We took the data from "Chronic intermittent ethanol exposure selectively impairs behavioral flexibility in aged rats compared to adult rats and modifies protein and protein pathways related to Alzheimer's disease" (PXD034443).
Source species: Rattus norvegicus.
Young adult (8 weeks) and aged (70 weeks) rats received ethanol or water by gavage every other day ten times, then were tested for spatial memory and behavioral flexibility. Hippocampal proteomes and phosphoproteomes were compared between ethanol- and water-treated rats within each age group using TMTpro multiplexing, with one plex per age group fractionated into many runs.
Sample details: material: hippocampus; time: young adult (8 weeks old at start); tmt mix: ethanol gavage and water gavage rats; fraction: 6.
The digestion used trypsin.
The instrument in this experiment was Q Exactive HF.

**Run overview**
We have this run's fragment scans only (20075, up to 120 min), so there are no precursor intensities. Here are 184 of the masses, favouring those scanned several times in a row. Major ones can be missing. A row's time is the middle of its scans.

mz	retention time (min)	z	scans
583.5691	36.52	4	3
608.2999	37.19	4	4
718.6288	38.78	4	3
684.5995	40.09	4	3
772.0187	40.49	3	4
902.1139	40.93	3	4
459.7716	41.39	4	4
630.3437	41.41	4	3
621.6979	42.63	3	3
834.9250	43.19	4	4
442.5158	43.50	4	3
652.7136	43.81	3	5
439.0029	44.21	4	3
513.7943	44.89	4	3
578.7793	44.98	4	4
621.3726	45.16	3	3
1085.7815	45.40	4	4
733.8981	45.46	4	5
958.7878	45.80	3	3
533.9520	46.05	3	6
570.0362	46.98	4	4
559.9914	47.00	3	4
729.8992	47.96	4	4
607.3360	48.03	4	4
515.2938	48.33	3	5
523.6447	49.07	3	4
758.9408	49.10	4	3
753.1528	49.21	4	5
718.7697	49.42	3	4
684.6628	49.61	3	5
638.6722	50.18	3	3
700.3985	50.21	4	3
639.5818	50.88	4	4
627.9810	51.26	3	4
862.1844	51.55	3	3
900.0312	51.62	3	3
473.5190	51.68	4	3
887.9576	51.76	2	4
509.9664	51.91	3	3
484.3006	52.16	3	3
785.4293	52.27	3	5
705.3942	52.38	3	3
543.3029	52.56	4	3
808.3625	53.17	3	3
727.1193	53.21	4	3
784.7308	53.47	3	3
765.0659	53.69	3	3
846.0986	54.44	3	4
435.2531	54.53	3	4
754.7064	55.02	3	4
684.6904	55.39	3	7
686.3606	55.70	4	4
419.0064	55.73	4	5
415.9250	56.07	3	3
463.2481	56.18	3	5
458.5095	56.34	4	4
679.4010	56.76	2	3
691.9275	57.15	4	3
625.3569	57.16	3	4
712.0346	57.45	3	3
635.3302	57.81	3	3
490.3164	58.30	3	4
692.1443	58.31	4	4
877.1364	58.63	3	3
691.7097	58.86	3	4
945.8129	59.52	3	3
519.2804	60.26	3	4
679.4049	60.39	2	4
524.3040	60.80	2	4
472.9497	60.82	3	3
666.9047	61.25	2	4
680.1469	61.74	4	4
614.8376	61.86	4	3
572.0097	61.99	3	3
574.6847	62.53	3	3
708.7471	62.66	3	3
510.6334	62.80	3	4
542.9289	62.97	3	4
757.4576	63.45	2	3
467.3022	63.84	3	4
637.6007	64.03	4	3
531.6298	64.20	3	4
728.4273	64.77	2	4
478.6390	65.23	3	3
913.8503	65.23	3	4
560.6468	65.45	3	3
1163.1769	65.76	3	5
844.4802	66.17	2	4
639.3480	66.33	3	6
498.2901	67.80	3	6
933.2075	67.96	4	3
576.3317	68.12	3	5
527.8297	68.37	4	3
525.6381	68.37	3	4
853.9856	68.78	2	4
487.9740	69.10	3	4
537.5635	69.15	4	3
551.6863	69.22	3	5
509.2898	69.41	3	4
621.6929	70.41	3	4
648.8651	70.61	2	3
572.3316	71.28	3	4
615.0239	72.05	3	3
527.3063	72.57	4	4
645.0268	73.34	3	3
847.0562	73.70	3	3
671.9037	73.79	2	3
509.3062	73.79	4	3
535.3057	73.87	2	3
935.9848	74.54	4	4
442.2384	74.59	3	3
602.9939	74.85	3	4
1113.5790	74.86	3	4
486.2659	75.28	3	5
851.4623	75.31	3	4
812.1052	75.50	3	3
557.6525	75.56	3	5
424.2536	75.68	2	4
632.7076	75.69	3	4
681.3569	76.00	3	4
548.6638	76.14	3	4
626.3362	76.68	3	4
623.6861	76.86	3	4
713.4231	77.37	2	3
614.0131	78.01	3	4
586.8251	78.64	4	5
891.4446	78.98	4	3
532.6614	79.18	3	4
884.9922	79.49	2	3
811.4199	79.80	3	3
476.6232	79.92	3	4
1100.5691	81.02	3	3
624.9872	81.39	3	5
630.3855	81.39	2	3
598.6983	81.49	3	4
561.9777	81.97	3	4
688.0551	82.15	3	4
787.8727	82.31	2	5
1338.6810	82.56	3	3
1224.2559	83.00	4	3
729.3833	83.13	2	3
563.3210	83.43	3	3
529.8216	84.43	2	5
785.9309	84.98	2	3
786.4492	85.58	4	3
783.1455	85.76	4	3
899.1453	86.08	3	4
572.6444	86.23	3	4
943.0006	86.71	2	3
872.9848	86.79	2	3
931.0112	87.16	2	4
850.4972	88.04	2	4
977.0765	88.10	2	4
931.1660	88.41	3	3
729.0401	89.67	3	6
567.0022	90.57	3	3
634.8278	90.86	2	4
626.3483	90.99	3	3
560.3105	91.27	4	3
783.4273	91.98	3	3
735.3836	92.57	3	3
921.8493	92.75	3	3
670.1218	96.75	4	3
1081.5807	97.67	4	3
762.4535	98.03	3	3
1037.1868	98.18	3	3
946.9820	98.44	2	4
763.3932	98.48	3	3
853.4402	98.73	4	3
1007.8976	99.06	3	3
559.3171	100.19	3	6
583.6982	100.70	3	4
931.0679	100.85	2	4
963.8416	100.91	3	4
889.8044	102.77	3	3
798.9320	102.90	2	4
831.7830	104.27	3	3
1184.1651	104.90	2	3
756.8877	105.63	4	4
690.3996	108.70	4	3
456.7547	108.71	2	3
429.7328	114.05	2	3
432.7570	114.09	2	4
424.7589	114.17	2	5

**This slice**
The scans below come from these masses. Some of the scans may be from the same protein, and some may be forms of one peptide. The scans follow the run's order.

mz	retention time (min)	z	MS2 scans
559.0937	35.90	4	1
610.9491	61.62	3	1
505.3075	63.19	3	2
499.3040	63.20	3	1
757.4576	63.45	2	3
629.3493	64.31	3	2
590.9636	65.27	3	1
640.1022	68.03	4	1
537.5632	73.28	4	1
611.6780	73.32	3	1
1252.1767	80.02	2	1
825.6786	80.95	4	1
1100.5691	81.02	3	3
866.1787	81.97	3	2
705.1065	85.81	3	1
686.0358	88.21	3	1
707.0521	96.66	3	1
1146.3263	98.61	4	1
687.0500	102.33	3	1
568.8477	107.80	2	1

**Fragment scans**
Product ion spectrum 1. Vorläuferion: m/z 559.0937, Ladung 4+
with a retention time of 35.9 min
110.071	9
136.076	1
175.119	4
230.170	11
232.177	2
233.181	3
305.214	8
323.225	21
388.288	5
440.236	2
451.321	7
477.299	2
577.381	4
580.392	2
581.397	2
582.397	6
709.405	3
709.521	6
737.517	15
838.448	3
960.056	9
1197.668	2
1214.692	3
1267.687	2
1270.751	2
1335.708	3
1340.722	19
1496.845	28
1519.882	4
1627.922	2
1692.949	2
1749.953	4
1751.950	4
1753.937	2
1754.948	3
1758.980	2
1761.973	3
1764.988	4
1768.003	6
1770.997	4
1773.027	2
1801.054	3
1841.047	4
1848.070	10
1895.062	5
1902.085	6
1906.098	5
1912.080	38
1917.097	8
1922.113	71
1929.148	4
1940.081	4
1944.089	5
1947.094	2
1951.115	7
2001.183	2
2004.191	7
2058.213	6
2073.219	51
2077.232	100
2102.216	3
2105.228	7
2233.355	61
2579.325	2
Interpreted peaks:
- 451.321: y1 +K[TMTpro]
- 709.405: y3 +EE
- 838.448: y4 +E
- 1270.751: y5 +K[TMTpro]
- 1496.845: y7 +PE
- 737.517: b1 +[TMTpro]-K[TMTpro]
- 709.521: a1
- 2233.355: precursor
- 305.214: whole tag
Rank 1: [TMTpro]-K[TMTpro]PEK[TMTpro]EEEK[TMTpro] (highly likely)
From: Zinc finger protein 318 (Zfp318, F1M0H0)

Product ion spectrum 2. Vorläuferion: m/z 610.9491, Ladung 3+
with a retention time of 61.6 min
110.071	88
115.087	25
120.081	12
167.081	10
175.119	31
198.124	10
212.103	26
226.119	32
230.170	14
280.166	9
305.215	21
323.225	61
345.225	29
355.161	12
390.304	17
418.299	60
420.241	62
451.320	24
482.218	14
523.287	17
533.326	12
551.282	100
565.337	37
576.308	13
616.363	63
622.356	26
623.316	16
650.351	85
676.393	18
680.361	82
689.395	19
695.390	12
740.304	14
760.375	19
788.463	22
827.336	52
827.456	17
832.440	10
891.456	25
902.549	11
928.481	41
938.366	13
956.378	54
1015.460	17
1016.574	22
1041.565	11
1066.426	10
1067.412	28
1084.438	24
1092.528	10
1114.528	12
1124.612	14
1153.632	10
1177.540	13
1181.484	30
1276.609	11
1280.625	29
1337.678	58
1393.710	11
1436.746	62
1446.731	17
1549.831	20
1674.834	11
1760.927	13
Interpreted peaks:
- 175.119: y1 +R
- 482.218: y3 +FC[Carbamidomethyl]
- 740.304: y5 +EE
- 827.336: y6 +S
- 956.378: y7 +E
- 1084.438: y8 +Q
- 1181.484: y9 +P
- 420.241: b1 +[TMTpro]-D
- 551.282: b2 +M
- 650.351: b3 +V
- 938.366: y7-H2O
- 1066.426: y8-H2O
- 1067.412: y8-NH3
- 523.287: a2
- 622.356: a3
- 355.161: PQE internal
- 120.081: Imm-F
- 305.215: whole tag
Rank 1: [TMTpro]-DMVPQESEEFC[Carbamidomethyl]R (almost certain)
From: Teneurin transmembrane protein 4 (Tenm4, A0ABK0LJN5)

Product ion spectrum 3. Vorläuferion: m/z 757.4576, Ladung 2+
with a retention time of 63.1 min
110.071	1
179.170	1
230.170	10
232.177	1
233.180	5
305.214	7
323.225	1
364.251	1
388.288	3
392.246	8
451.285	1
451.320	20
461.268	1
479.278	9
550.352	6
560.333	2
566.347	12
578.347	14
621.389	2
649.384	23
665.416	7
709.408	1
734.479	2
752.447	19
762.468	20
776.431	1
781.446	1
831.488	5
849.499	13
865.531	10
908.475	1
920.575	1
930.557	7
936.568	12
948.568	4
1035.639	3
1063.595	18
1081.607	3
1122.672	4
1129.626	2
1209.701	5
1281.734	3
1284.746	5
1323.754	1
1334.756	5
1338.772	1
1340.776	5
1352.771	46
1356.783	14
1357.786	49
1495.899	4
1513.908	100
Interpreted peaks:
- 451.320: y1 +K[TMTpro]
- 566.347: y2 +D
- 665.416: y3 +V
- 752.447: y4 +S
- 865.531: y5 +L
- 936.568: y6 +A
- 1035.639: y7 +V
- 1122.672: y8 +S
- 392.246: b1 +[TMTpro]-S
- 479.278: b2 +S
- 578.347: b3 +V
- 649.384: b4 +A
- 762.468: b5 +L
- 849.499: b6 +S
- 948.568: b7 +V
- 1063.595: b8 +D
- 461.268: b2-H2O
- 560.333: b3-H2O
- 831.488: b6-H2O
- 930.557: b7-H2O
- 364.251: a1
- 451.285: a2
- 550.352: a3
- 621.389: a4
- 920.575: a7
- 1513.908: precursor
- 305.214: whole tag
Rank 1: [TMTpro]-SSVALSVDK[TMTpro] (almost certain)
From: Microtubule-associated protein 4 (Map4, Q5M7W5)

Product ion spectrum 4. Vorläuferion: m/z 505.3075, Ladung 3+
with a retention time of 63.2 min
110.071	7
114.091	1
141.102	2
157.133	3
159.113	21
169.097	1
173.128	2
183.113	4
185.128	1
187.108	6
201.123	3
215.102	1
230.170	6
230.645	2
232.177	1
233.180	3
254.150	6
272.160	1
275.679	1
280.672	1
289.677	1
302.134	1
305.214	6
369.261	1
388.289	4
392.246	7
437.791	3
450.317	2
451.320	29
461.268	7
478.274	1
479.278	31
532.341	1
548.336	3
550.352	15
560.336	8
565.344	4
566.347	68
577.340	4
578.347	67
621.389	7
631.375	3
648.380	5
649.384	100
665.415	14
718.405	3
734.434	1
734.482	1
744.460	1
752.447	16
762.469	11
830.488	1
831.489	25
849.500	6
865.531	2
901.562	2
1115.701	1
Same neutral mass as scan 3, in a different charge state and at about the same time. Recurring here: scan 3's b4, b5, b6, y1, y2, y3, y4 and y5.
Interpreted peaks:
- 451.320: y1 +K[TMTpro]
- 566.347: y2 +D
- 665.415: y3 +V
- 752.447: y4 +S
- 865.531: y5 +L
- 392.246: b1 +[TMTpro]-S
- 479.278: b2 +S
- 578.347: b3 +V
- 649.384: b4 +A
- 762.469: b5 +L
- 849.500: b6 +S
- 548.336: y2-H2O
- 734.434: y4-H2O
- 461.268: b2-H2O
- 560.336: b3-H2O
- 631.375: b4-H2O
- 744.460: b5-H2O
- 831.489: b6-H2O
- 550.352: a3
- 621.389: a4
- 157.133: AL-CO internal
- 159.113: SV-CO internal
- 169.097: SV-H2O internal
- 173.128: LS-CO internal
- 183.113: LS-H2O internal
- 185.128: AL internal
- 187.108: SV internal
- 201.123: LS internal
- 215.102: VD internal
- 254.150: ALS-H2O internal
- 272.160: ALS internal
- 302.134: SVD internal
- 305.214: whole tag
Rank 1: [TMTpro]-SSVALSVDK[TMTpro] (almost certain)
From: Microtubule-associated protein 4 (Map4, Q5M7W5)

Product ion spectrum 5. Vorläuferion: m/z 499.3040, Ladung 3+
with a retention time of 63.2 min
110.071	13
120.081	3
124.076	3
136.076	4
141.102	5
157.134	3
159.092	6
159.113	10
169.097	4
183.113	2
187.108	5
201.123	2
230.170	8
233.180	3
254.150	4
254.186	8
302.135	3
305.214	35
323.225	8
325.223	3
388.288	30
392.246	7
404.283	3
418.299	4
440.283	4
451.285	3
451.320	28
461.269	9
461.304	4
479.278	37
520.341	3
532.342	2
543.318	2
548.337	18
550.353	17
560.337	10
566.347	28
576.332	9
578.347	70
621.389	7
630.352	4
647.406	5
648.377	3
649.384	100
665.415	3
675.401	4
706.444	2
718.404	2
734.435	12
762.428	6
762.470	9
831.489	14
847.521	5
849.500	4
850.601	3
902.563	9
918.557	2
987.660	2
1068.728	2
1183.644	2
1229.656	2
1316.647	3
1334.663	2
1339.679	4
Interpreted peaks:
- 451.320: y1 +K[TMTpro]
- 548.337: y2 +D[Dehydrated]
- 647.406: y3 +V
- 734.435: y4 +S
- 847.521: y5 +L
- 918.557: y6 +A
- 392.246: b1 +[TMTpro]-S
- 479.278: b2 +S
- 578.347: b3 +V
- 649.384: b4 +A
- 762.470: b5 +L
- 849.500: b6 +S
- 461.269: b2-H2O
- 560.337: b3-H2O
- 831.489: b6-H2O
- 451.285: a2
- 550.353: a3
- 621.389: a4
- 159.113: SV-CO internal
- 169.097: SV-H2O internal
- 183.113: LS-H2O internal
- 187.108: SV internal
- 201.123: LS internal
- 305.214: whole tag
Rank 1: [TMTpro]-SSVALSVD[Dehydrated]K[TMTpro] (about even); alternatively [TMTpro]-SSVALS[Dehydrated]VDK[TMTpro] (about even)
Same sequence; the site is what is uncertain.
From: Microtubule-associated protein 4 (Map4, Q5M7W5)

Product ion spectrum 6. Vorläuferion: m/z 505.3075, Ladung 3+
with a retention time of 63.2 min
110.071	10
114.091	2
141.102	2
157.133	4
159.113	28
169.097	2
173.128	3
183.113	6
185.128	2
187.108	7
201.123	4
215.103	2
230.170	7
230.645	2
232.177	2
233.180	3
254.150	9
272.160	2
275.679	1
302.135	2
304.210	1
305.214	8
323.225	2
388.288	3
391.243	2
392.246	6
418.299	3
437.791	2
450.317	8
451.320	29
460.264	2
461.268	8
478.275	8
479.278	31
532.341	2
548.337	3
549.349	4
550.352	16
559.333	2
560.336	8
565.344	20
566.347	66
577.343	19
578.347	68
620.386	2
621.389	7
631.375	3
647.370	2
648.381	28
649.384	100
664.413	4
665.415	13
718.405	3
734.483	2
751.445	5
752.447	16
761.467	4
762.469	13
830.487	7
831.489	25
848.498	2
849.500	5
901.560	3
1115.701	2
Same precursor as scan 4 and at about the same time. The peaks in common include scan 4's b3, b4, b5, b6, y1, y2, y3 and y4.
Interpreted peaks:
- 451.320: y1 +K[TMTpro]
- 566.347: y2 +D
- 665.415: y3 +V
- 752.447: y4 +S
- 392.246: b1 +[TMTpro]-S
- 479.278: b2 +S
- 578.347: b3 +V
- 649.384: b4 +A
- 762.469: b5 +L
- 849.500: b6 +S
- 548.337: y2-H2O
- 848.498: y5-NH3
- 461.268: b2-H2O
- 560.336: b3-H2O
- 631.375: b4-H2O
- 831.489: b6-H2O
- 550.352: a3
- 621.389: a4
- 157.133: AL-CO internal
- 159.113: SV-CO internal
- 169.097: SV-H2O internal
- 173.128: LS-CO internal
- 183.113: LS-H2O internal
- 185.128: AL internal
- 187.108: SV internal
- 201.123: LS internal
- 215.103: VD internal
- 254.150: ALS-H2O internal
- 272.160: ALS internal
- 302.135: SVD internal
- 305.214: whole tag
Rank 1: [TMTpro]-SSVALSVDK[TMTpro] (almost certain)
From: Microtubule-associated protein 4 (Map4, Q5M7W5)

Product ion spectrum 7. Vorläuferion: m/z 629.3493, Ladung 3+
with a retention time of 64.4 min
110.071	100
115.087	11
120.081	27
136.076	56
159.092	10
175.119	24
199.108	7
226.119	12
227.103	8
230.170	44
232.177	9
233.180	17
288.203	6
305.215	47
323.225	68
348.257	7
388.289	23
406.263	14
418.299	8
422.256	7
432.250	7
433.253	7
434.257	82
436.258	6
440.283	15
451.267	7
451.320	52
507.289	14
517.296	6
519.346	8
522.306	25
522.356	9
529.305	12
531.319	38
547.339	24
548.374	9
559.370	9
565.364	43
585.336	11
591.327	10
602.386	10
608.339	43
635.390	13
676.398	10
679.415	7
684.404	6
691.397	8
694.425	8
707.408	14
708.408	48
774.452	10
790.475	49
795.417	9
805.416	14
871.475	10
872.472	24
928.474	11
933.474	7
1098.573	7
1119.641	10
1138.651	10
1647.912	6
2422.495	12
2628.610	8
Interpreted peaks:
- 451.320: y1 +K[TMTpro]
- 565.364: y2 +N
- 790.475: y4 +PQ
- 436.258: b1 +[TMTpro]-M
- 507.289: b2 +A
- 608.339: b3 +T
- 707.408: b4 +V
- 676.398: y3-NH3
- 679.415: a4
- 136.076: Imm-Y
- 305.215: whole tag
Rank 1: [TMTpro]-MATVYPEPQNK[TMTpro] (almost certain)
From: NADP-dependent malic enzyme (Me1, P13697)

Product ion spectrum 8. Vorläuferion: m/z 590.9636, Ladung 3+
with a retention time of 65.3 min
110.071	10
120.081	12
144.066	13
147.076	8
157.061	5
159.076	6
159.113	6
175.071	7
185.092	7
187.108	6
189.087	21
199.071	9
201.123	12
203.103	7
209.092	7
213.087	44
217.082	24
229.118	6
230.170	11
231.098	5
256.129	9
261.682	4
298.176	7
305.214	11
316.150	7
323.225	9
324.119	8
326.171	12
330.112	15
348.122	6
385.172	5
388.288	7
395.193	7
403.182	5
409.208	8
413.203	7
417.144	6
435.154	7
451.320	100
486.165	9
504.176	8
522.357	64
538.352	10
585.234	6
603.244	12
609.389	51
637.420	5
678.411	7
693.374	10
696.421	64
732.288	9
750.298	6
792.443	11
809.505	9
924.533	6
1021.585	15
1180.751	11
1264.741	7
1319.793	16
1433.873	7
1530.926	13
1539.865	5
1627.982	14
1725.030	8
Interpreted peaks:
- 451.320: y1 +K[TMTpro]
- 522.357: y2 +A
- 261.682: y2(2+)
- 609.389: y3 +S
- 696.421: y4 +S
- 809.505: y5 +I
- 924.533: y6 +D
- 1021.585: y7 +P
- 217.082: b2 +DT
- 348.122: b3 +M
- 435.154: b4 +S
- 750.298: b7 +SVE
- 678.411: y4-H2O
- 199.071: b2-H2O
- 330.112: b3-H2O
- 417.144: b4-H2O
- 504.176: b5-H2O
- 603.244: b6-H2O
- 732.288: b7-H2O
- 189.087: a2
- 147.076: SS-CO internal
- 157.061: SS-H2O internal
- 159.076: SA internal
- 159.113: SV-CO internal
- 175.071: SS internal
- 185.092: PD-CO internal
- 187.108: SV internal
- 201.123: IS internal
- 213.087: PD internal
- 229.118: VE internal
- 316.150: SVE internal
- 326.171: VEP internal
- 403.182: SSVE internal
- 413.203: SVEP internal
- 305.214: whole tag
Rank 1: DTMSSVEPDISSAK[TMTpro] (almost certain)
From: Microtubule-associated protein 4 (Map4, Q5M7W5)

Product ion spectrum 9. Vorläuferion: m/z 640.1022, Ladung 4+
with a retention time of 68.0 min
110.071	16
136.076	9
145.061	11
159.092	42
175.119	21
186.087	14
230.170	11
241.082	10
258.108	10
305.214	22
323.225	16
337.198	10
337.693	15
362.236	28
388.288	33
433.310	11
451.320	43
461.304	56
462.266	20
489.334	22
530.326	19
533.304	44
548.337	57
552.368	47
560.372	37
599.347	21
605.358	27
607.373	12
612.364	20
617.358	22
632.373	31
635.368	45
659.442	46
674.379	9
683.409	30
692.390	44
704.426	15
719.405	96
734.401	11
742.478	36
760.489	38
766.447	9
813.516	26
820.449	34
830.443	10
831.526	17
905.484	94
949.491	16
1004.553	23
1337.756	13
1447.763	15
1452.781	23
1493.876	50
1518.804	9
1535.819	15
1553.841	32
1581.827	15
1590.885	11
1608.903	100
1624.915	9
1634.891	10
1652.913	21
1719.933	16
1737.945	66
Interpreted peaks:
- 175.119: y1 +R
- 462.266: y4 +STV
- 533.304: y5 +A
- 632.373: y6 +V
- 719.405: y7 +S
- 905.484: y8 +W
- 1004.553: y9 +V
- 1493.876: y11 +GK[TMTpro]
- 1608.903: y12 +N[Deamidated]
- 1737.945: y13 +E
- 362.236: b1 +[TMTpro]-G
- 461.304: b2 +V
- 548.337: b3 +S
- 635.368: b4 +S
- 692.390: b5 +G
- 820.449: b6 +Q
- 949.491: b7 +E
- 1553.841: b10 +N[Deamidated]GK[TMTpro]
- 1652.913: b11 +V
- 1590.885: y12-H2O
- 1719.933: y13-H2O
- 530.326: b3-H2O
- 617.358: b4-H2O
- 674.379: b5-H2O
- 1535.819: b10-H2O
- 1634.891: b11-H2O
- 433.310: a2
- 607.373: a4
- 1624.915: a11
- 145.061: SG internal
- 186.087: GQ internal
- 258.108: QE internal
- 605.358: N[Deamidated]GK[TMTpro] internal
- 704.426: N[Deamidated]GK[TMTpro]V internal
- 734.401: EN[Deamidated]GK[TMTpro] internal
- 159.092: Imm-W
- 305.214: whole tag
Rank 1: [TMTpro]-GVSSGQEN[Deamidated]GK[TMTpro]VWSVASTVR (almost certain)
From: Cell adhesion molecule 4 (Cadm4, Q1WIM1)

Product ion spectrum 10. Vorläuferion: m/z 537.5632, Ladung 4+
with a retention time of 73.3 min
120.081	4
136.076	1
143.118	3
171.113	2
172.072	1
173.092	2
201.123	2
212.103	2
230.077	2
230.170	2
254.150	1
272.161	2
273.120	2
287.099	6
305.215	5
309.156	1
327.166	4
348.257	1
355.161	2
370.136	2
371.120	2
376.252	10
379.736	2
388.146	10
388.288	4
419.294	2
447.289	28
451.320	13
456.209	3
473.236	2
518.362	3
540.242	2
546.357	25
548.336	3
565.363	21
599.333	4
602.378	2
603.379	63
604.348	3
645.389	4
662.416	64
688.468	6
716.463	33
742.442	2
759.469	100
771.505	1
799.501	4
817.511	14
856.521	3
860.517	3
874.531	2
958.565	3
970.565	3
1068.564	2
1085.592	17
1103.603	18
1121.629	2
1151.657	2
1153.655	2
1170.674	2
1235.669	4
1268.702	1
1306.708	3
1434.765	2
Interpreted peaks:
- 451.320: y1 +K[TMTpro]
- 565.363: y2 +N
- 662.416: y3 +P
- 759.469: y4 +P
- 860.517: y5 +T
- 376.252: b1 +[TMTpro]-A
- 447.289: b2 +A
- 546.357: b3 +V
- 603.379: b4 +G
- 716.463: b5 +L
- 817.511: b6 +T
- 874.531: b7 +G
- 1103.603: b9 +ND
- 548.336: y2-NH3
- 645.389: y3-NH3
- 742.442: y4-NH3
- 799.501: b6-H2O
- 856.521: b7-H2O
- 970.565: b8-H2O
- 1085.592: b9-H2O
- 348.257: a1
- 419.294: a2
- 518.362: a3
- 688.468: a5
- 143.118: AV-CO internal
- 171.113: AV internal
- 172.072: GN internal
- 173.092: AT internal
- 212.103: PN internal
- 230.077: ND internal
- 254.150: GLT-H2O internal
- 272.161: GLT internal
- 273.120: TGN internal
- 287.099: GND internal
- 309.156: PPN internal
- 388.146: TGND internal
- 305.215: whole tag
Rank 1: [TMTpro]-AAVGLTGNDIATPPNK[TMTpro] (almost certain)
From: Microtubule-associated protein 4 (Map4, Q5M7W5)

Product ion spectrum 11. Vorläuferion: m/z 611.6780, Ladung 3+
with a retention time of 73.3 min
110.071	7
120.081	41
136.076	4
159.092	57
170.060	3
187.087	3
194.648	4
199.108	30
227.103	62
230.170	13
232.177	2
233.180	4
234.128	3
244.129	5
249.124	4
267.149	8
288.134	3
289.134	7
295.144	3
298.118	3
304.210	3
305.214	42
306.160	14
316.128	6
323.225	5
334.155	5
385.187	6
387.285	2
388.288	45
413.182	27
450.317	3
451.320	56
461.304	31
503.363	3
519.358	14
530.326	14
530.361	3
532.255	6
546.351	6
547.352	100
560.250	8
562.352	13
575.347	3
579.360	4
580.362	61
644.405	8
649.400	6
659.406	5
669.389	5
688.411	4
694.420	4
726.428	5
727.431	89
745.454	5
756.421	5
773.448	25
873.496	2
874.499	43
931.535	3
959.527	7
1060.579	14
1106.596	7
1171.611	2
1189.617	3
Interpreted peaks:
- 451.320: y1 +K[TMTpro]
- 580.362: y2 +E
- 727.431: y3 +F
- 874.499: y4 +F
- 1060.579: y5 +W
- 1189.617: y6 +E
- 547.352: b2 +NK[TMTpro]
- 644.405: b3 +P
- 773.448: b4 +E
- 959.527: b5 +W
- 1106.596: b6 +F
- 562.352: y2-H2O
- 1171.611: y6-H2O
- 530.326: b2-NH3
- 756.421: b4-NH3
- 519.358: a2
- 745.454: a4
- 931.535: a5
- 199.108: PE-CO internal
- 227.103: PE internal
- 267.149: FF-CO internal
- 288.134: EW-CO internal
- 295.144: FF internal
- 298.118: EW-H2O internal
- 306.160: WF-CO internal
- 316.128: EW internal
- 334.155: WF internal
- 413.182: PEW internal
- 530.361: K[TMTpro]P internal
- 560.250: PEWF internal
- 659.406: K[TMTpro]PE internal
- 120.081: Imm-F
- 159.092: Imm-W
- 305.214: whole tag
Rank 1: NK[TMTpro]PEWFFEK[TMTpro] (almost certain)
From: Glutathione S-transferase omega-1 (Gsto1, Q9Z339)

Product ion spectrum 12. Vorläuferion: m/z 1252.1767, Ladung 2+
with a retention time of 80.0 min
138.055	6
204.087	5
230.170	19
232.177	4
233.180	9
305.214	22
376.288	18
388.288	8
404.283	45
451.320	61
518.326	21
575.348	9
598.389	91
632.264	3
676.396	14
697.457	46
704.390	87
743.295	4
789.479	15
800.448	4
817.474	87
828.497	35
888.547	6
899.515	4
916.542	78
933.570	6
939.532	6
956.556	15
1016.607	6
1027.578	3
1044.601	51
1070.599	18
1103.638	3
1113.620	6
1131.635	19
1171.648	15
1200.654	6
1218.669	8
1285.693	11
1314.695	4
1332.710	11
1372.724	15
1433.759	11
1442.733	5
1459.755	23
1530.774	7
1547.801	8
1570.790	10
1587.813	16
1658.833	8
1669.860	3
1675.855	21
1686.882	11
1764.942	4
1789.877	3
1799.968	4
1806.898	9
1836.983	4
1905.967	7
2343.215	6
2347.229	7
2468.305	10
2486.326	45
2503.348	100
Interpreted peaks:
- 451.320: y1 +K[TMTpro]
- 598.389: y2 +F
- 697.457: y3 +V
- 828.497: y4 +M
- 956.556: y5 +Q
- 1070.599: y6 +N
- 1171.648: y7 +T
- 1285.693: y8 +N
- 1372.724: y9 +S
- 1459.755: y10 +S
- 1587.813: y11 +Q
- 1686.882: y12 +V
- 1799.968: y13 +I
- 404.283: b1 +[TMTpro]-V
- 518.326: b2 +N
- 575.348: b3 +G
- 704.390: b4 +E
- 817.474: b5 +I
- 916.542: b6 +V
- 1044.601: b7 +Q
- 1131.635: b8 +S
- 1218.669: b9 +S
- 1332.710: b10 +N
- 1433.759: b11 +T
- 1547.801: b12 +N
- 1675.855: b13 +Q
- 1806.898: b14 +M
- 1905.967: b15 +V
- 939.532: y5-NH3
- 1442.733: y10-NH3
- 1570.790: y11-NH3
- 1669.860: y12-NH3
- 800.448: b5-NH3
- 899.515: b6-NH3
- 1027.578: b7-NH3
- 1113.620: b8-H2O
- 1200.654: b9-H2O
- 1314.695: b10-H2O
- 1530.774: b12-NH3
- 1658.833: b13-NH3
- 1789.877: b14-NH3
- 376.288: a1
- 676.396: a4
- 789.479: a5
- 888.547: a6
- 1016.607: a7
- 1103.638: a8
- 2503.348: precursor
- 305.214: whole tag
Rank 1: [TMTpro]-VNGEIVQSSNTNQMVFK[TMTpro] (almost certain)
From: Oxaloacetate tautomerase Fahd2a, mitochondrial (Fahd2a, B2RYW9)

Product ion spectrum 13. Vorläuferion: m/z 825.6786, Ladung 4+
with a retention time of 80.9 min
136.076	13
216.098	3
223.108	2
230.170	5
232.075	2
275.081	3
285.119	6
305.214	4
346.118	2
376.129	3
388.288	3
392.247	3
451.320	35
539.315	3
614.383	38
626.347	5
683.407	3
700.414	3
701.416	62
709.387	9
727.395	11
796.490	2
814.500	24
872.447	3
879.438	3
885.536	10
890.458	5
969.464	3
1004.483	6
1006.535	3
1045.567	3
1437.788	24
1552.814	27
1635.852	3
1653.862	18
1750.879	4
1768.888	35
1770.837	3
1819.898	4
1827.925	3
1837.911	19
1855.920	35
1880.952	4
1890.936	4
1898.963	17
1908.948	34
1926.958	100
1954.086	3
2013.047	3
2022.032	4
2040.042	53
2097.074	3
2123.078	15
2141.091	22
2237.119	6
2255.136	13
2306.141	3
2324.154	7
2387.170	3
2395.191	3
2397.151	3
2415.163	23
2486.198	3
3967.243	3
Interpreted peaks:
- 451.320: y1 +K[TMTpro]
- 614.383: y2 +Y
- 701.416: y3 +S
- 814.500: y4 +L
- 885.536: y5 +A
- 1045.567: y6 +C[Carbamidomethyl]
- 392.247: b1 +[TMTpro]-S
- 539.315: b2 +F
- 626.347: b3 +S
- 727.395: b4 +T
- 890.458: b5 +Y
- 1437.788: b7 +DK[TMTpro]
- 1552.814: b8 +D
- 1653.862: b9 +T
- 1768.888: b10 +D
- 1855.920: b11 +S
- 1926.958: b12 +A
- 2040.042: b13 +I
- 2141.091: b14 +T
- 2255.136: b15 +N
- 2415.163: b16 +C[Carbamidomethyl]
- 2486.198: b17 +A
- 683.407: y3-H2O
- 796.490: y4-H2O
- 709.387: b4-H2O
- 872.447: b5-H2O
- 1635.852: b9-H2O
- 1750.879: b10-H2O
- 1837.911: b11-H2O
- 1908.948: b12-H2O
- 2022.032: b13-H2O
- 2123.078: b14-H2O
- 2237.119: b15-H2O
- 2397.151: b16-H2O
- 1827.925: a11
- 1898.963: a12
- 2387.170: a16
- 216.098: TN internal
- 232.075: C[Carbamidomethyl]A internal
- 275.081: NC[Carbamidomethyl] internal
- 346.118: NC[Carbamidomethyl]A internal
- 376.129: TNC[Carbamidomethyl] internal
- 136.076: Imm-Y
- 305.214: whole tag
Rank 1: [TMTpro]-SFSTYDK[TMTpro]DTDSAITNC[Carbamidomethyl]ALSYK[TMTpro] (almost certain)
From: Tenascin (Tnc, A0A8I6ARC1)

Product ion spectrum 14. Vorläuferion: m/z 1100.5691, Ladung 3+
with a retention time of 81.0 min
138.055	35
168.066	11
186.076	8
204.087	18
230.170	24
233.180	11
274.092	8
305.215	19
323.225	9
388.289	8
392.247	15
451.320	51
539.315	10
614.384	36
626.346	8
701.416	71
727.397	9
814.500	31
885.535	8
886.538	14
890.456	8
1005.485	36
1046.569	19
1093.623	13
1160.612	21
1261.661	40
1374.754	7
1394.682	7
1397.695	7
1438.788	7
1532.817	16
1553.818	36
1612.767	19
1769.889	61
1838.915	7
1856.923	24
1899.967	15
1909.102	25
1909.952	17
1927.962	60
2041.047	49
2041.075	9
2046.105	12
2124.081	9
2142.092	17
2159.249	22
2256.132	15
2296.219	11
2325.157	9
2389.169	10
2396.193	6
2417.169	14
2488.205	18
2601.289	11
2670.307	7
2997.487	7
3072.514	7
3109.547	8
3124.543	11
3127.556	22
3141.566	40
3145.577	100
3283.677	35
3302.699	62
The same neutral mass as scan 13, at another charge and at about the same time. The peaks in common include scan 13's b3, b4, b5, y1, y2, y3, y4 and y5.
Interpreted peaks:
- 451.320: y1 +K[TMTpro]
- 614.384: y2 +Y
- 701.416: y3 +S
- 814.500: y4 +L
- 885.535: y5 +A
- 392.247: b1 +[TMTpro]-S
- 539.315: b2 +F
- 626.346: b3 +S
- 727.397: b4 +T
- 890.456: b5 +Y
- 1005.485: b6 +D
- 2124.081: b14-NH3
- 305.215: whole tag
Rank 1: [TMTpro]-SFSTYDK[TMTpro]DTDSAITNC[Carbamidomethyl]ALSYK[TMTpro] (almost certain)
From: Tenascin (Tnc, A0A8I6ARC1)

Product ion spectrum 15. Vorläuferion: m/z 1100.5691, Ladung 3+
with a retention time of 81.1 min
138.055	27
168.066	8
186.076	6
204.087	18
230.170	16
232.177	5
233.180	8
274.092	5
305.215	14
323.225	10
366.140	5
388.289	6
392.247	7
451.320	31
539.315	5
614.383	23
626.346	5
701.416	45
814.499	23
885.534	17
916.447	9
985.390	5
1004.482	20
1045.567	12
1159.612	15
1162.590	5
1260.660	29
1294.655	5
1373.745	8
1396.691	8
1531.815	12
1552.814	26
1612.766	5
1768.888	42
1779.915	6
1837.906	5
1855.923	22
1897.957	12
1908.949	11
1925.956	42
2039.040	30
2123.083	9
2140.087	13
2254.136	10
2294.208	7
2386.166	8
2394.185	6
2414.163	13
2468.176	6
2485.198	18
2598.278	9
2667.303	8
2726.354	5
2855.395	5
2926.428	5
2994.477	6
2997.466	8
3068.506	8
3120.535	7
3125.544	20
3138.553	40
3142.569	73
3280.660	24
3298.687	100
Same precursor as scan 14 and at about the same time. The peaks in common include that scan's b1, b2, b3, y1, y2, y3, y4 and y5.
Interpreted peaks:
- 451.320: y1 +K[TMTpro]
- 614.383: y2 +Y
- 701.416: y3 +S
- 814.499: y4 +L
- 885.534: y5 +A
- 1045.567: y6 +C[Carbamidomethyl]
- 1159.612: y7 +N
- 1260.660: y8 +T
- 1373.745: y9 +I
- 1531.815: y11 +SA
- 392.247: b1 +[TMTpro]-S
- 539.315: b2 +F
- 626.346: b3 +S
- 1552.814: b8
- 1768.888: b10 +TD
- 1855.923: b11 +S
- 1837.906: b11-H2O
- 1908.949: b12-H2O
- 2123.083: b14-H2O
- 2468.176: b17-H2O
- 305.215: whole tag
Rank 1: [TMTpro]-SFSTYDK[TMTpro]DTDSAITNC[Carbamidomethyl]ALSYK[TMTpro] (almost certain)
From: Tenascin (Tnc, A0A8I6ARC1)

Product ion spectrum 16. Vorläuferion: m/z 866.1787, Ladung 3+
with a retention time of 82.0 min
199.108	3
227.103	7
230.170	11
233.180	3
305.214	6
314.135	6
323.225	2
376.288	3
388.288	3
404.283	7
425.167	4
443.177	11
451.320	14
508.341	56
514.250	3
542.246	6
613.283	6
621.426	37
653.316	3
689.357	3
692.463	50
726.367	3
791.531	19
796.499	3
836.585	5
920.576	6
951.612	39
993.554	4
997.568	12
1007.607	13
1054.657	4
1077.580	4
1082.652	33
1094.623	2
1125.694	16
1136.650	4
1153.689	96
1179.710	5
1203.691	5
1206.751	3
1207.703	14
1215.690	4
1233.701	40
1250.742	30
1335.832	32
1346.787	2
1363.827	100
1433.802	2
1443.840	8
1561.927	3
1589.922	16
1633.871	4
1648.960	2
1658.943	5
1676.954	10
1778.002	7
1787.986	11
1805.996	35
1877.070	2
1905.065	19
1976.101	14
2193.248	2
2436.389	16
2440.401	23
Interpreted peaks:
- 451.320: y1 +K[TMTpro]
- 508.341: y2 +G
- 621.426: y3 +L
- 692.463: y4 +A
- 791.531: y5 +V
- 920.576: y6 +E
- 1007.607: y7 +S
- 1136.650: y8 +E
- 1233.701: y9 +P
- 1346.787: y10 +L
- 1443.840: y11 +P
- 2193.248: y15
- 404.283: b1 +[TMTpro]-V
- 836.585: b2 +K[TMTpro]
- 951.612: b3 +D
- 1082.652: b4 +M
- 1153.689: b5 +A
- 1250.742: b6 +P
- 1363.827: b7 +L
- 1589.922: b9 +PE
- 1676.954: b10 +S
- 1805.996: b11 +E
- 1905.065: b12 +V
- 1976.101: b13 +A
- 1215.690: y9-H2O
- 1658.943: b10-H2O
- 1787.986: b11-H2O
- 376.288: a1
- 1054.657: a4
- 1125.694: a5
- 1335.832: a7
- 1561.927: a9
- 1648.960: a10
- 1778.002: a11
- 1877.070: a12
- 199.108: PE-CO internal
- 227.103: PE internal
- 314.135: PES internal
- 443.177: PESE internal
- 542.246: PESEV internal
- 613.283: PESEVA internal
- 653.316: PLPESE internal
- 305.214: whole tag
Rank 1: [TMTpro]-VK[TMTpro]DMAPLPESEVALGK[TMTpro] (almost certain)
From: Microtubule-associated protein 4 (Map4, Q5M7W5)

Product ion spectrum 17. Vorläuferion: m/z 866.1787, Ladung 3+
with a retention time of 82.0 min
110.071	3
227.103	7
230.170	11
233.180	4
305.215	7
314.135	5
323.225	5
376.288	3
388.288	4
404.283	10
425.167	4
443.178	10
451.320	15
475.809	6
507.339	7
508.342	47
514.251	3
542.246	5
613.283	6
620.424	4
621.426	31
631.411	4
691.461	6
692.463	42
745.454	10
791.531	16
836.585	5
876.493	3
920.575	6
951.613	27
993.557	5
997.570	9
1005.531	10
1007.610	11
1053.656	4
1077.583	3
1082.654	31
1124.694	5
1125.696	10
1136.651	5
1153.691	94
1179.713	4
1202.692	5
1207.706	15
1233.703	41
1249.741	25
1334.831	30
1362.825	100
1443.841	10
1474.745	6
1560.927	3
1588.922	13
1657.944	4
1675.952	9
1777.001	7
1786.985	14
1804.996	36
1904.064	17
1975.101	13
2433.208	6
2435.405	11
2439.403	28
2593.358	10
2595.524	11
Same precursor as scan 16 and at about the same time. Recurring here: that scan's y3, y4, y5, y6, y7, y8, y9 and y11.
Interpreted peaks:
- 451.320: y1 +K[TMTpro]
- 508.342: y2 +G
- 621.426: y3 +L
- 692.463: y4 +A
- 791.531: y5 +V
- 920.575: y6 +E
- 1007.610: y7 +S
- 1136.651: y8 +E
- 1233.703: y9 +P
- 1443.841: y11 +PL
- 404.283: b1 +[TMTpro]-V
- 836.585: b2 +K[TMTpro]
- 951.613: b3 +D
- 1082.654: b4 +M
- 1153.691: b5 +A
- 376.288: a1
- 1125.696: a5
- 227.103: PE internal
- 314.135: PES internal
- 443.178: PESE internal
- 542.246: PESEV internal
- 613.283: PESEVA internal
- 305.215: whole tag
Rank 1: [TMTpro]-VK[TMTpro]DMAPLPESEVALGK[TMTpro] (almost certain)
From: Microtubule-associated protein 4 (Map4, Q5M7W5)

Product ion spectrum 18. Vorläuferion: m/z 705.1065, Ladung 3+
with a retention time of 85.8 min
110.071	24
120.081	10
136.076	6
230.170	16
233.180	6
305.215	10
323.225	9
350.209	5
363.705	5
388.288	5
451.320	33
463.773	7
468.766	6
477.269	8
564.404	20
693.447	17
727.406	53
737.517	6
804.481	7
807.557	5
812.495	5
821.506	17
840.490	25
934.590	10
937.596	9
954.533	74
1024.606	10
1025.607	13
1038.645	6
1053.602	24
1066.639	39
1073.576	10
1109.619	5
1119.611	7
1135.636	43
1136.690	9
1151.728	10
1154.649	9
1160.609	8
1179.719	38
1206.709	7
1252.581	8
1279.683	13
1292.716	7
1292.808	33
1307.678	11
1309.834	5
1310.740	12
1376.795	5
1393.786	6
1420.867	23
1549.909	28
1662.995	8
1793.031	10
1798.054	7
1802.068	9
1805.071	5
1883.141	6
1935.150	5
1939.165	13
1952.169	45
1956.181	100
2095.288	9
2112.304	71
Interpreted peaks:
- 451.320: y1 +K[TMTpro]
- 564.404: y2 +L
- 693.447: y3 +E
- 821.506: y4 +Q
- 934.590: y5 +L
- 1376.795: y9
- 737.517: b1 +[TMTpro]-K[TMTpro]
- 937.596: b3 +AE
- 1066.639: b4 +E
- 1179.719: b5 +L
- 1292.808: b6 +L
- 1420.867: b7 +Q
- 1549.909: b8 +E
- 1662.995: b9 +L
- 804.481: y4-NH3
- 1038.645: a4
- 1151.728: a5
- 305.215: whole tag
Rank 1: [TMTpro]-K[TMTpro]AEELLQELK[TMTpro] (almost certain)
From: Liprin beta 2 (Q5UDQ9)

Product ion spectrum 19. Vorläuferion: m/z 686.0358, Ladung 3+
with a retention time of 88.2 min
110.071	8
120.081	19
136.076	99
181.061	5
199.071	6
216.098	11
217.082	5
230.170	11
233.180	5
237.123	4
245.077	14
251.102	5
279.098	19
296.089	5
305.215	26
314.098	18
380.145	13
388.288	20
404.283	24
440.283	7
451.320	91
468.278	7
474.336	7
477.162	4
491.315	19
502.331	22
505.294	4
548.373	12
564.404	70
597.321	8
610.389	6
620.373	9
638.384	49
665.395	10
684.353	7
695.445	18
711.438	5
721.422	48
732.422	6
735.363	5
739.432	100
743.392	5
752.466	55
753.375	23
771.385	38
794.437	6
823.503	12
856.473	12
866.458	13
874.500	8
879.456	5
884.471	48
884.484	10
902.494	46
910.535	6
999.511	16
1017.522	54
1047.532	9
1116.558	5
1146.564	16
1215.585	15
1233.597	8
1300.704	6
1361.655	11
Interpreted peaks:
- 451.320: y1 +K[TMTpro]
- 564.404: y2 +L
- 695.445: y3 +M
- 752.466: y4 +G
- 823.503: y5 +A
- 910.535: y6 +S
- 404.283: b1 +[TMTpro]-V
- 491.315: b2 +S
- 638.384: b3 +F
- 739.432: b4 +T
- 902.494: b5 +Y
- 1017.522: b6 +D
- 1146.564: b7 +E
- 1233.597: b8 +S
- 1361.655: b10 +AG
- 620.373: b3-H2O
- 721.422: b4-H2O
- 884.484: b5-H2O
- 999.511: b6-H2O
- 1215.585: b8-H2O
- 610.389: a3
- 711.438: a4
- 874.500: a5
- 199.071: ES-H2O internal
- 216.098: SAG internal
- 217.082: ES internal
- 245.077: DE internal
- 251.102: YD-CO internal
- 279.098: YD internal
- 380.145: TYD internal
- 120.081: Imm-F
- 136.076: Imm-Y
- 305.215: whole tag
Rank 1: [TMTpro]-VSFTYDESAGMLK[TMTpro] (almost certain)
From: Teneurin transmembrane protein 4 (Tenm4, A0ABK0LJN5)

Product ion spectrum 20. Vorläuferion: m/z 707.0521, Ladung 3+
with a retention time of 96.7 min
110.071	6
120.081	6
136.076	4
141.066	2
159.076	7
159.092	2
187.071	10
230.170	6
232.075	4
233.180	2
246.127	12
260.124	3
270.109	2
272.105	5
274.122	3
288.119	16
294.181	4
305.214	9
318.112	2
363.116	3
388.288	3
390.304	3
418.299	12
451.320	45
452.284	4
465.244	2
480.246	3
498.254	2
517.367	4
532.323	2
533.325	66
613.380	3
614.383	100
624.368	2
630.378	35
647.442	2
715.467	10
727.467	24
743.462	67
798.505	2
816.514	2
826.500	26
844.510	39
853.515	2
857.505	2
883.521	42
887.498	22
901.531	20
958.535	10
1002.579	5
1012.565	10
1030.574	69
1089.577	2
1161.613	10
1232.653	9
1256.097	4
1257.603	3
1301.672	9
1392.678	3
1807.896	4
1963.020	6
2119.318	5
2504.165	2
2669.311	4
Interpreted peaks:
- 451.320: y1 +K[TMTpro]
- 614.383: y2 +Y
- 727.467: y3 +I
- 887.498: y4 +C[Carbamidomethyl]
- 958.535: y5 +A
- 1089.577: y6 +M
- 418.299: b1 +[TMTpro]-L
- 533.325: b2 +D
- 630.378: b3 +P
- 743.462: b4 +L
- 844.510: b5 +T
- 901.531: b6 +G
- 1030.574: b7 +E
- 1161.613: b8 +M
- 1232.653: b9 +A
- 1392.678: b10 +C[Carbamidomethyl]
- 826.500: b5-H2O
- 883.521: b6-H2O
- 1012.565: b7-H2O
- 390.304: a1
- 715.467: a4
- 816.514: a5
- 1002.579: a7
- 141.066: TG-H2O internal
- 159.076: TG internal
- 187.071: GE internal
- 232.075: AC[Carbamidomethyl] internal
- 246.127: C[Carbamidomethyl]I-CO internal
- 270.109: TGE-H2O internal
- 274.122: C[Carbamidomethyl]I internal
- 288.119: TGE internal
- 318.112: GEM internal
- 363.116: MAC[Carbamidomethyl] internal
- 498.254: PLTGE internal
- 136.076: Imm-Y
- 305.214: whole tag
Rank 1: [TMTpro]-LDPLTGEMAC[Carbamidomethyl]IYK[TMTpro] (almost certain)
From: Oxysterol-binding protein (Osbp2, D3ZHG4)

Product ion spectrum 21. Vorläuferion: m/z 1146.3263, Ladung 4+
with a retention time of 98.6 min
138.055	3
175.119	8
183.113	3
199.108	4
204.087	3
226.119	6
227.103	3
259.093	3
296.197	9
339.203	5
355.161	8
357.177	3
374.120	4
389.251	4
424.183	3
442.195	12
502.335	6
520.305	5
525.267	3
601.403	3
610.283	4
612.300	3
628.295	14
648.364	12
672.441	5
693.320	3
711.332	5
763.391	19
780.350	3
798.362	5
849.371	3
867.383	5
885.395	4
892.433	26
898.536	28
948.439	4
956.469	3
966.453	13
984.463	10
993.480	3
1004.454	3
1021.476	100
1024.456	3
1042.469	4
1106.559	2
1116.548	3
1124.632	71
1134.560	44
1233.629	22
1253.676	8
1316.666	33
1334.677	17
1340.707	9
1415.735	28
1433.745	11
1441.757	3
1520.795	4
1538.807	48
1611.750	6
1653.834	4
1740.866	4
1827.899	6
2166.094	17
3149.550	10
Interpreted peaks:
- 175.119: y1 +R
- 389.251: y3 +TL
- 502.335: y4 +L
- 601.403: y5 +V
- 672.441: y6 +A
- 898.536: y8 +PE
- 1124.632: y10 +PE
- 1253.676: y11 +E
- 1340.707: y12 +S
- 1441.757: y13 +T
- 1538.807: y14 +P
- 1653.834: y15 +D
- 1740.866: y16 +S
- 1827.899: y17 +S
- 2166.094: y20 +PLQ
- 3149.550: y30
- 520.305: b2 +[TMTpro]-SQ
- 648.364: b3 +Q
- 763.391: b4 +D
- 892.433: b5 +E
- 1021.476: b6 +E
- 1134.560: b7 +I
- 1233.629: b8 +V
- 1334.677: b9 +T
- 1433.745: b10 +V
- 1520.795: y14-H2O
- 1004.454: b6-NH3
- 1116.548: b7-H2O
- 1316.666: b9-H2O
- 1415.735: b10-H2O
- 993.480: a6
- 1106.559: a7
- 199.108: PT internal
- 226.119: PQ internal
- 227.103: EP internal
- 259.093: EE internal
- 339.203: PLQ internal
- 355.161: PQE internal
- 357.177: SPTA internal
- 374.120: DEE internal
- 442.195: PQES internal
- 628.295: PLQSSD internal
Rank 1: [TMTpro]-SQQDEEIVTVPQESPTASSVPLQSSDPTSEPEPEAVLTLR (almost certain)
From: NAC alpha domain containing (Nacad, A0ABK0L8A8)

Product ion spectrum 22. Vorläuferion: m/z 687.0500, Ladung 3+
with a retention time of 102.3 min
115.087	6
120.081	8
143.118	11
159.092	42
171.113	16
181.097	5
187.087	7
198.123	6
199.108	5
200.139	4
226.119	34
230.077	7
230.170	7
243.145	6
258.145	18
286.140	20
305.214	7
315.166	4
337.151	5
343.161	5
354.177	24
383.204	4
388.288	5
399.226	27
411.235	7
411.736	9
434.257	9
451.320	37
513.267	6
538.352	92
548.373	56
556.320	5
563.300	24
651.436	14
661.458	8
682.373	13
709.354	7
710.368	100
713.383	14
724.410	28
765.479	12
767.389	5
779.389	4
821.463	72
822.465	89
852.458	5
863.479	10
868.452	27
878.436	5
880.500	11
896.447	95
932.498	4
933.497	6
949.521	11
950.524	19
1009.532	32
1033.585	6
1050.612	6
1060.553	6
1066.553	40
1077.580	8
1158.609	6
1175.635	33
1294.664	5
Interpreted peaks:
- 451.320: y1 +K[TMTpro]
- 538.352: y2 +S
- 651.436: y3 +L
- 765.479: y4 +N
- 880.500: y5 +D
- 1050.612: y7 +GL
- 434.257: b1 +[TMTpro]-E
- 563.300: b2 +E
- 710.368: b3 +F
- 896.447: b4 +W
- 1009.532: b5 +L
- 1066.553: b6 +G
- 1294.664: b8 +LD
- 863.479: y5-NH3
- 1033.585: y7-NH3
- 878.436: b4-H2O
- 682.373: a3
- 868.452: a4
- 143.118: LG-CO internal
- 171.113: LG internal
- 230.077: DN internal
- 286.140: GLD internal
- 315.166: NLS internal
- 343.161: LDN internal
- 399.226: LGLD internal
- 120.081: Imm-F
- 159.092: Imm-W
- 305.214: whole tag
Rank 1: [TMTpro]-EEFWLGLDNLSK[TMTpro] (almost certain)
From: Tenascin (Tnc, A0A8I6ARC1)

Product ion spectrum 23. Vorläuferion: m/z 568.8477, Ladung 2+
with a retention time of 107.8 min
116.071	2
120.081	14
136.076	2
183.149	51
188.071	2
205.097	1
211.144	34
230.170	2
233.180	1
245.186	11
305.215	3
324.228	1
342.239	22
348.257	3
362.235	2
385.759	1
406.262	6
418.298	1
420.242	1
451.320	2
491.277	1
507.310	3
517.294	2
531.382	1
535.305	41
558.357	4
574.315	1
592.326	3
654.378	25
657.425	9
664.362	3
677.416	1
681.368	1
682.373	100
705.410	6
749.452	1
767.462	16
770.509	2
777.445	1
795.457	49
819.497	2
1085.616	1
Interpreted peaks:
- 245.186: y2 +LL
- 342.239: y3 +P
- 406.262: b1 +[TMTpro]-T
- 535.305: b2 +E
- 682.373: b3 +F
- 795.457: b4 +I
- 324.228: y3-H2O
- 517.294: b2-H2O
- 664.362: b3-H2O
- 777.445: b4-H2O
- 507.310: a2
- 654.378: a3
- 767.462: a4
- 183.149: IP-CO internal
- 211.144: IP internal
- 120.081: Imm-F
- 305.215: whole tag
Rank 1: [TMTpro]-TEFIPLL (more likely than not); alternatively [TMTpro]-TEFLPLL (less likely)
Mass alone cannot separate the I and L versions.
From: Microtubule-associated protein 4 (Map4, Q5M7W5) (or a close relative)

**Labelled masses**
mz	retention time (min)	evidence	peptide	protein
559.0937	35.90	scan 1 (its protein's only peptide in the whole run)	[TMTpro]-K[TMTpro]PEK[TMTpro]EEEK[TMTpro]	Zfp318 (rests on one peptide)
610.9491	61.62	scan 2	[TMTpro]-DMVPQESEEFC[Carbamidomethyl]R	Tenm4
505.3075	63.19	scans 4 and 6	[TMTpro]-SSVALSVDK[TMTpro]	Map4
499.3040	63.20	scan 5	[TMTpro]-SSVALSVD[Dehydrated]K[TMTpro] (site uncertain)	Map4
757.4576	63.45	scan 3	[TMTpro]-SSVALSVDK[TMTpro]	Map4
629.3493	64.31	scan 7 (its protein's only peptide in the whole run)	[TMTpro]-MATVYPEPQNK[TMTpro]	Me1 (rests on one peptide)
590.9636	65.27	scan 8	DTMSSVEPDISSAK[TMTpro]	Map4
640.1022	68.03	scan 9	[TMTpro]-GVSSGQEN[Deamidated]GK[TMTpro]VWSVASTVR	Cadm4
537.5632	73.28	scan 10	[TMTpro]-AAVGLTGNDIATPPNK[TMTpro]	Map4
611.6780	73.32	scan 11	NK[TMTpro]PEWFFEK[TMTpro]	Gsto1
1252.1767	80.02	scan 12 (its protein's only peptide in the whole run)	[TMTpro]-VNGEIVQSSNTNQMVFK[TMTpro]	Fahd2a (rests on one peptide)
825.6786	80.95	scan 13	[TMTpro]-SFSTYDK[TMTpro]DTDSAITNC[Carbamidomethyl]ALSYK[TMTpro]	Tnc
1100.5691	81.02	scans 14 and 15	[TMTpro]-SFSTYDK[TMTpro]DTDSAITNC[Carbamidomethyl]ALSYK[TMTpro]	Tnc
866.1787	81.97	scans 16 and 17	[TMTpro]-VK[TMTpro]DMAPLPESEVALGK[TMTpro]	Map4
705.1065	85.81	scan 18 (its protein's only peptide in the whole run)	[TMTpro]-K[TMTpro]AEELLQELK[TMTpro]	Liprin beta 2 (Q5UDQ9) (rests on one peptide)
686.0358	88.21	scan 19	[TMTpro]-VSFTYDESAGMLK[TMTpro]	Tenm4
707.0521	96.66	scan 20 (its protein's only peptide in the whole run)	[TMTpro]-LDPLTGEMAC[Carbamidomethyl]IYK[TMTpro]	Osbp2 (rests on one peptide)
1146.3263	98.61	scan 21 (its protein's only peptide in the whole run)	[TMTpro]-SQQDEEIVTVPQESPTASSVPLQSSDPTSEPEPEAVLTLR	Nacad (rests on one peptide)
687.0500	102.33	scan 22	[TMTpro]-EEFWLGLDNLSK[TMTpro]	Tnc
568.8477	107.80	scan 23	[TMTpro]-TEFIPLL (I or L uncertain)	Map4 (or a close relative)

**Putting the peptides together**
- Scans 2 and 19: 2 peptides of Teneurin transmembrane protein 4 (Tenm4, A0ABK0LJN5). These scans cover residues 87-98 and 2125-2137 of its 2864 residues.
- Scans 3, 4, 5, 6, 8, 10, 16, 17 and 23: 5 peptides of Microtubule-associated protein 4 (Map4, Q5M7W5). These scans cover residues 45-51, 320-333, 474-489, 648-663 and 872-880 of its 1057 residues. 1 of the peptides could also come from a close relative.
- Scans 13, 14, 15 and 22: 2 peptides of Tenascin (Tnc, A0A8I6ARC1). These scans cover residues 2053-2064 and 2122-2142 of its 2202 residues.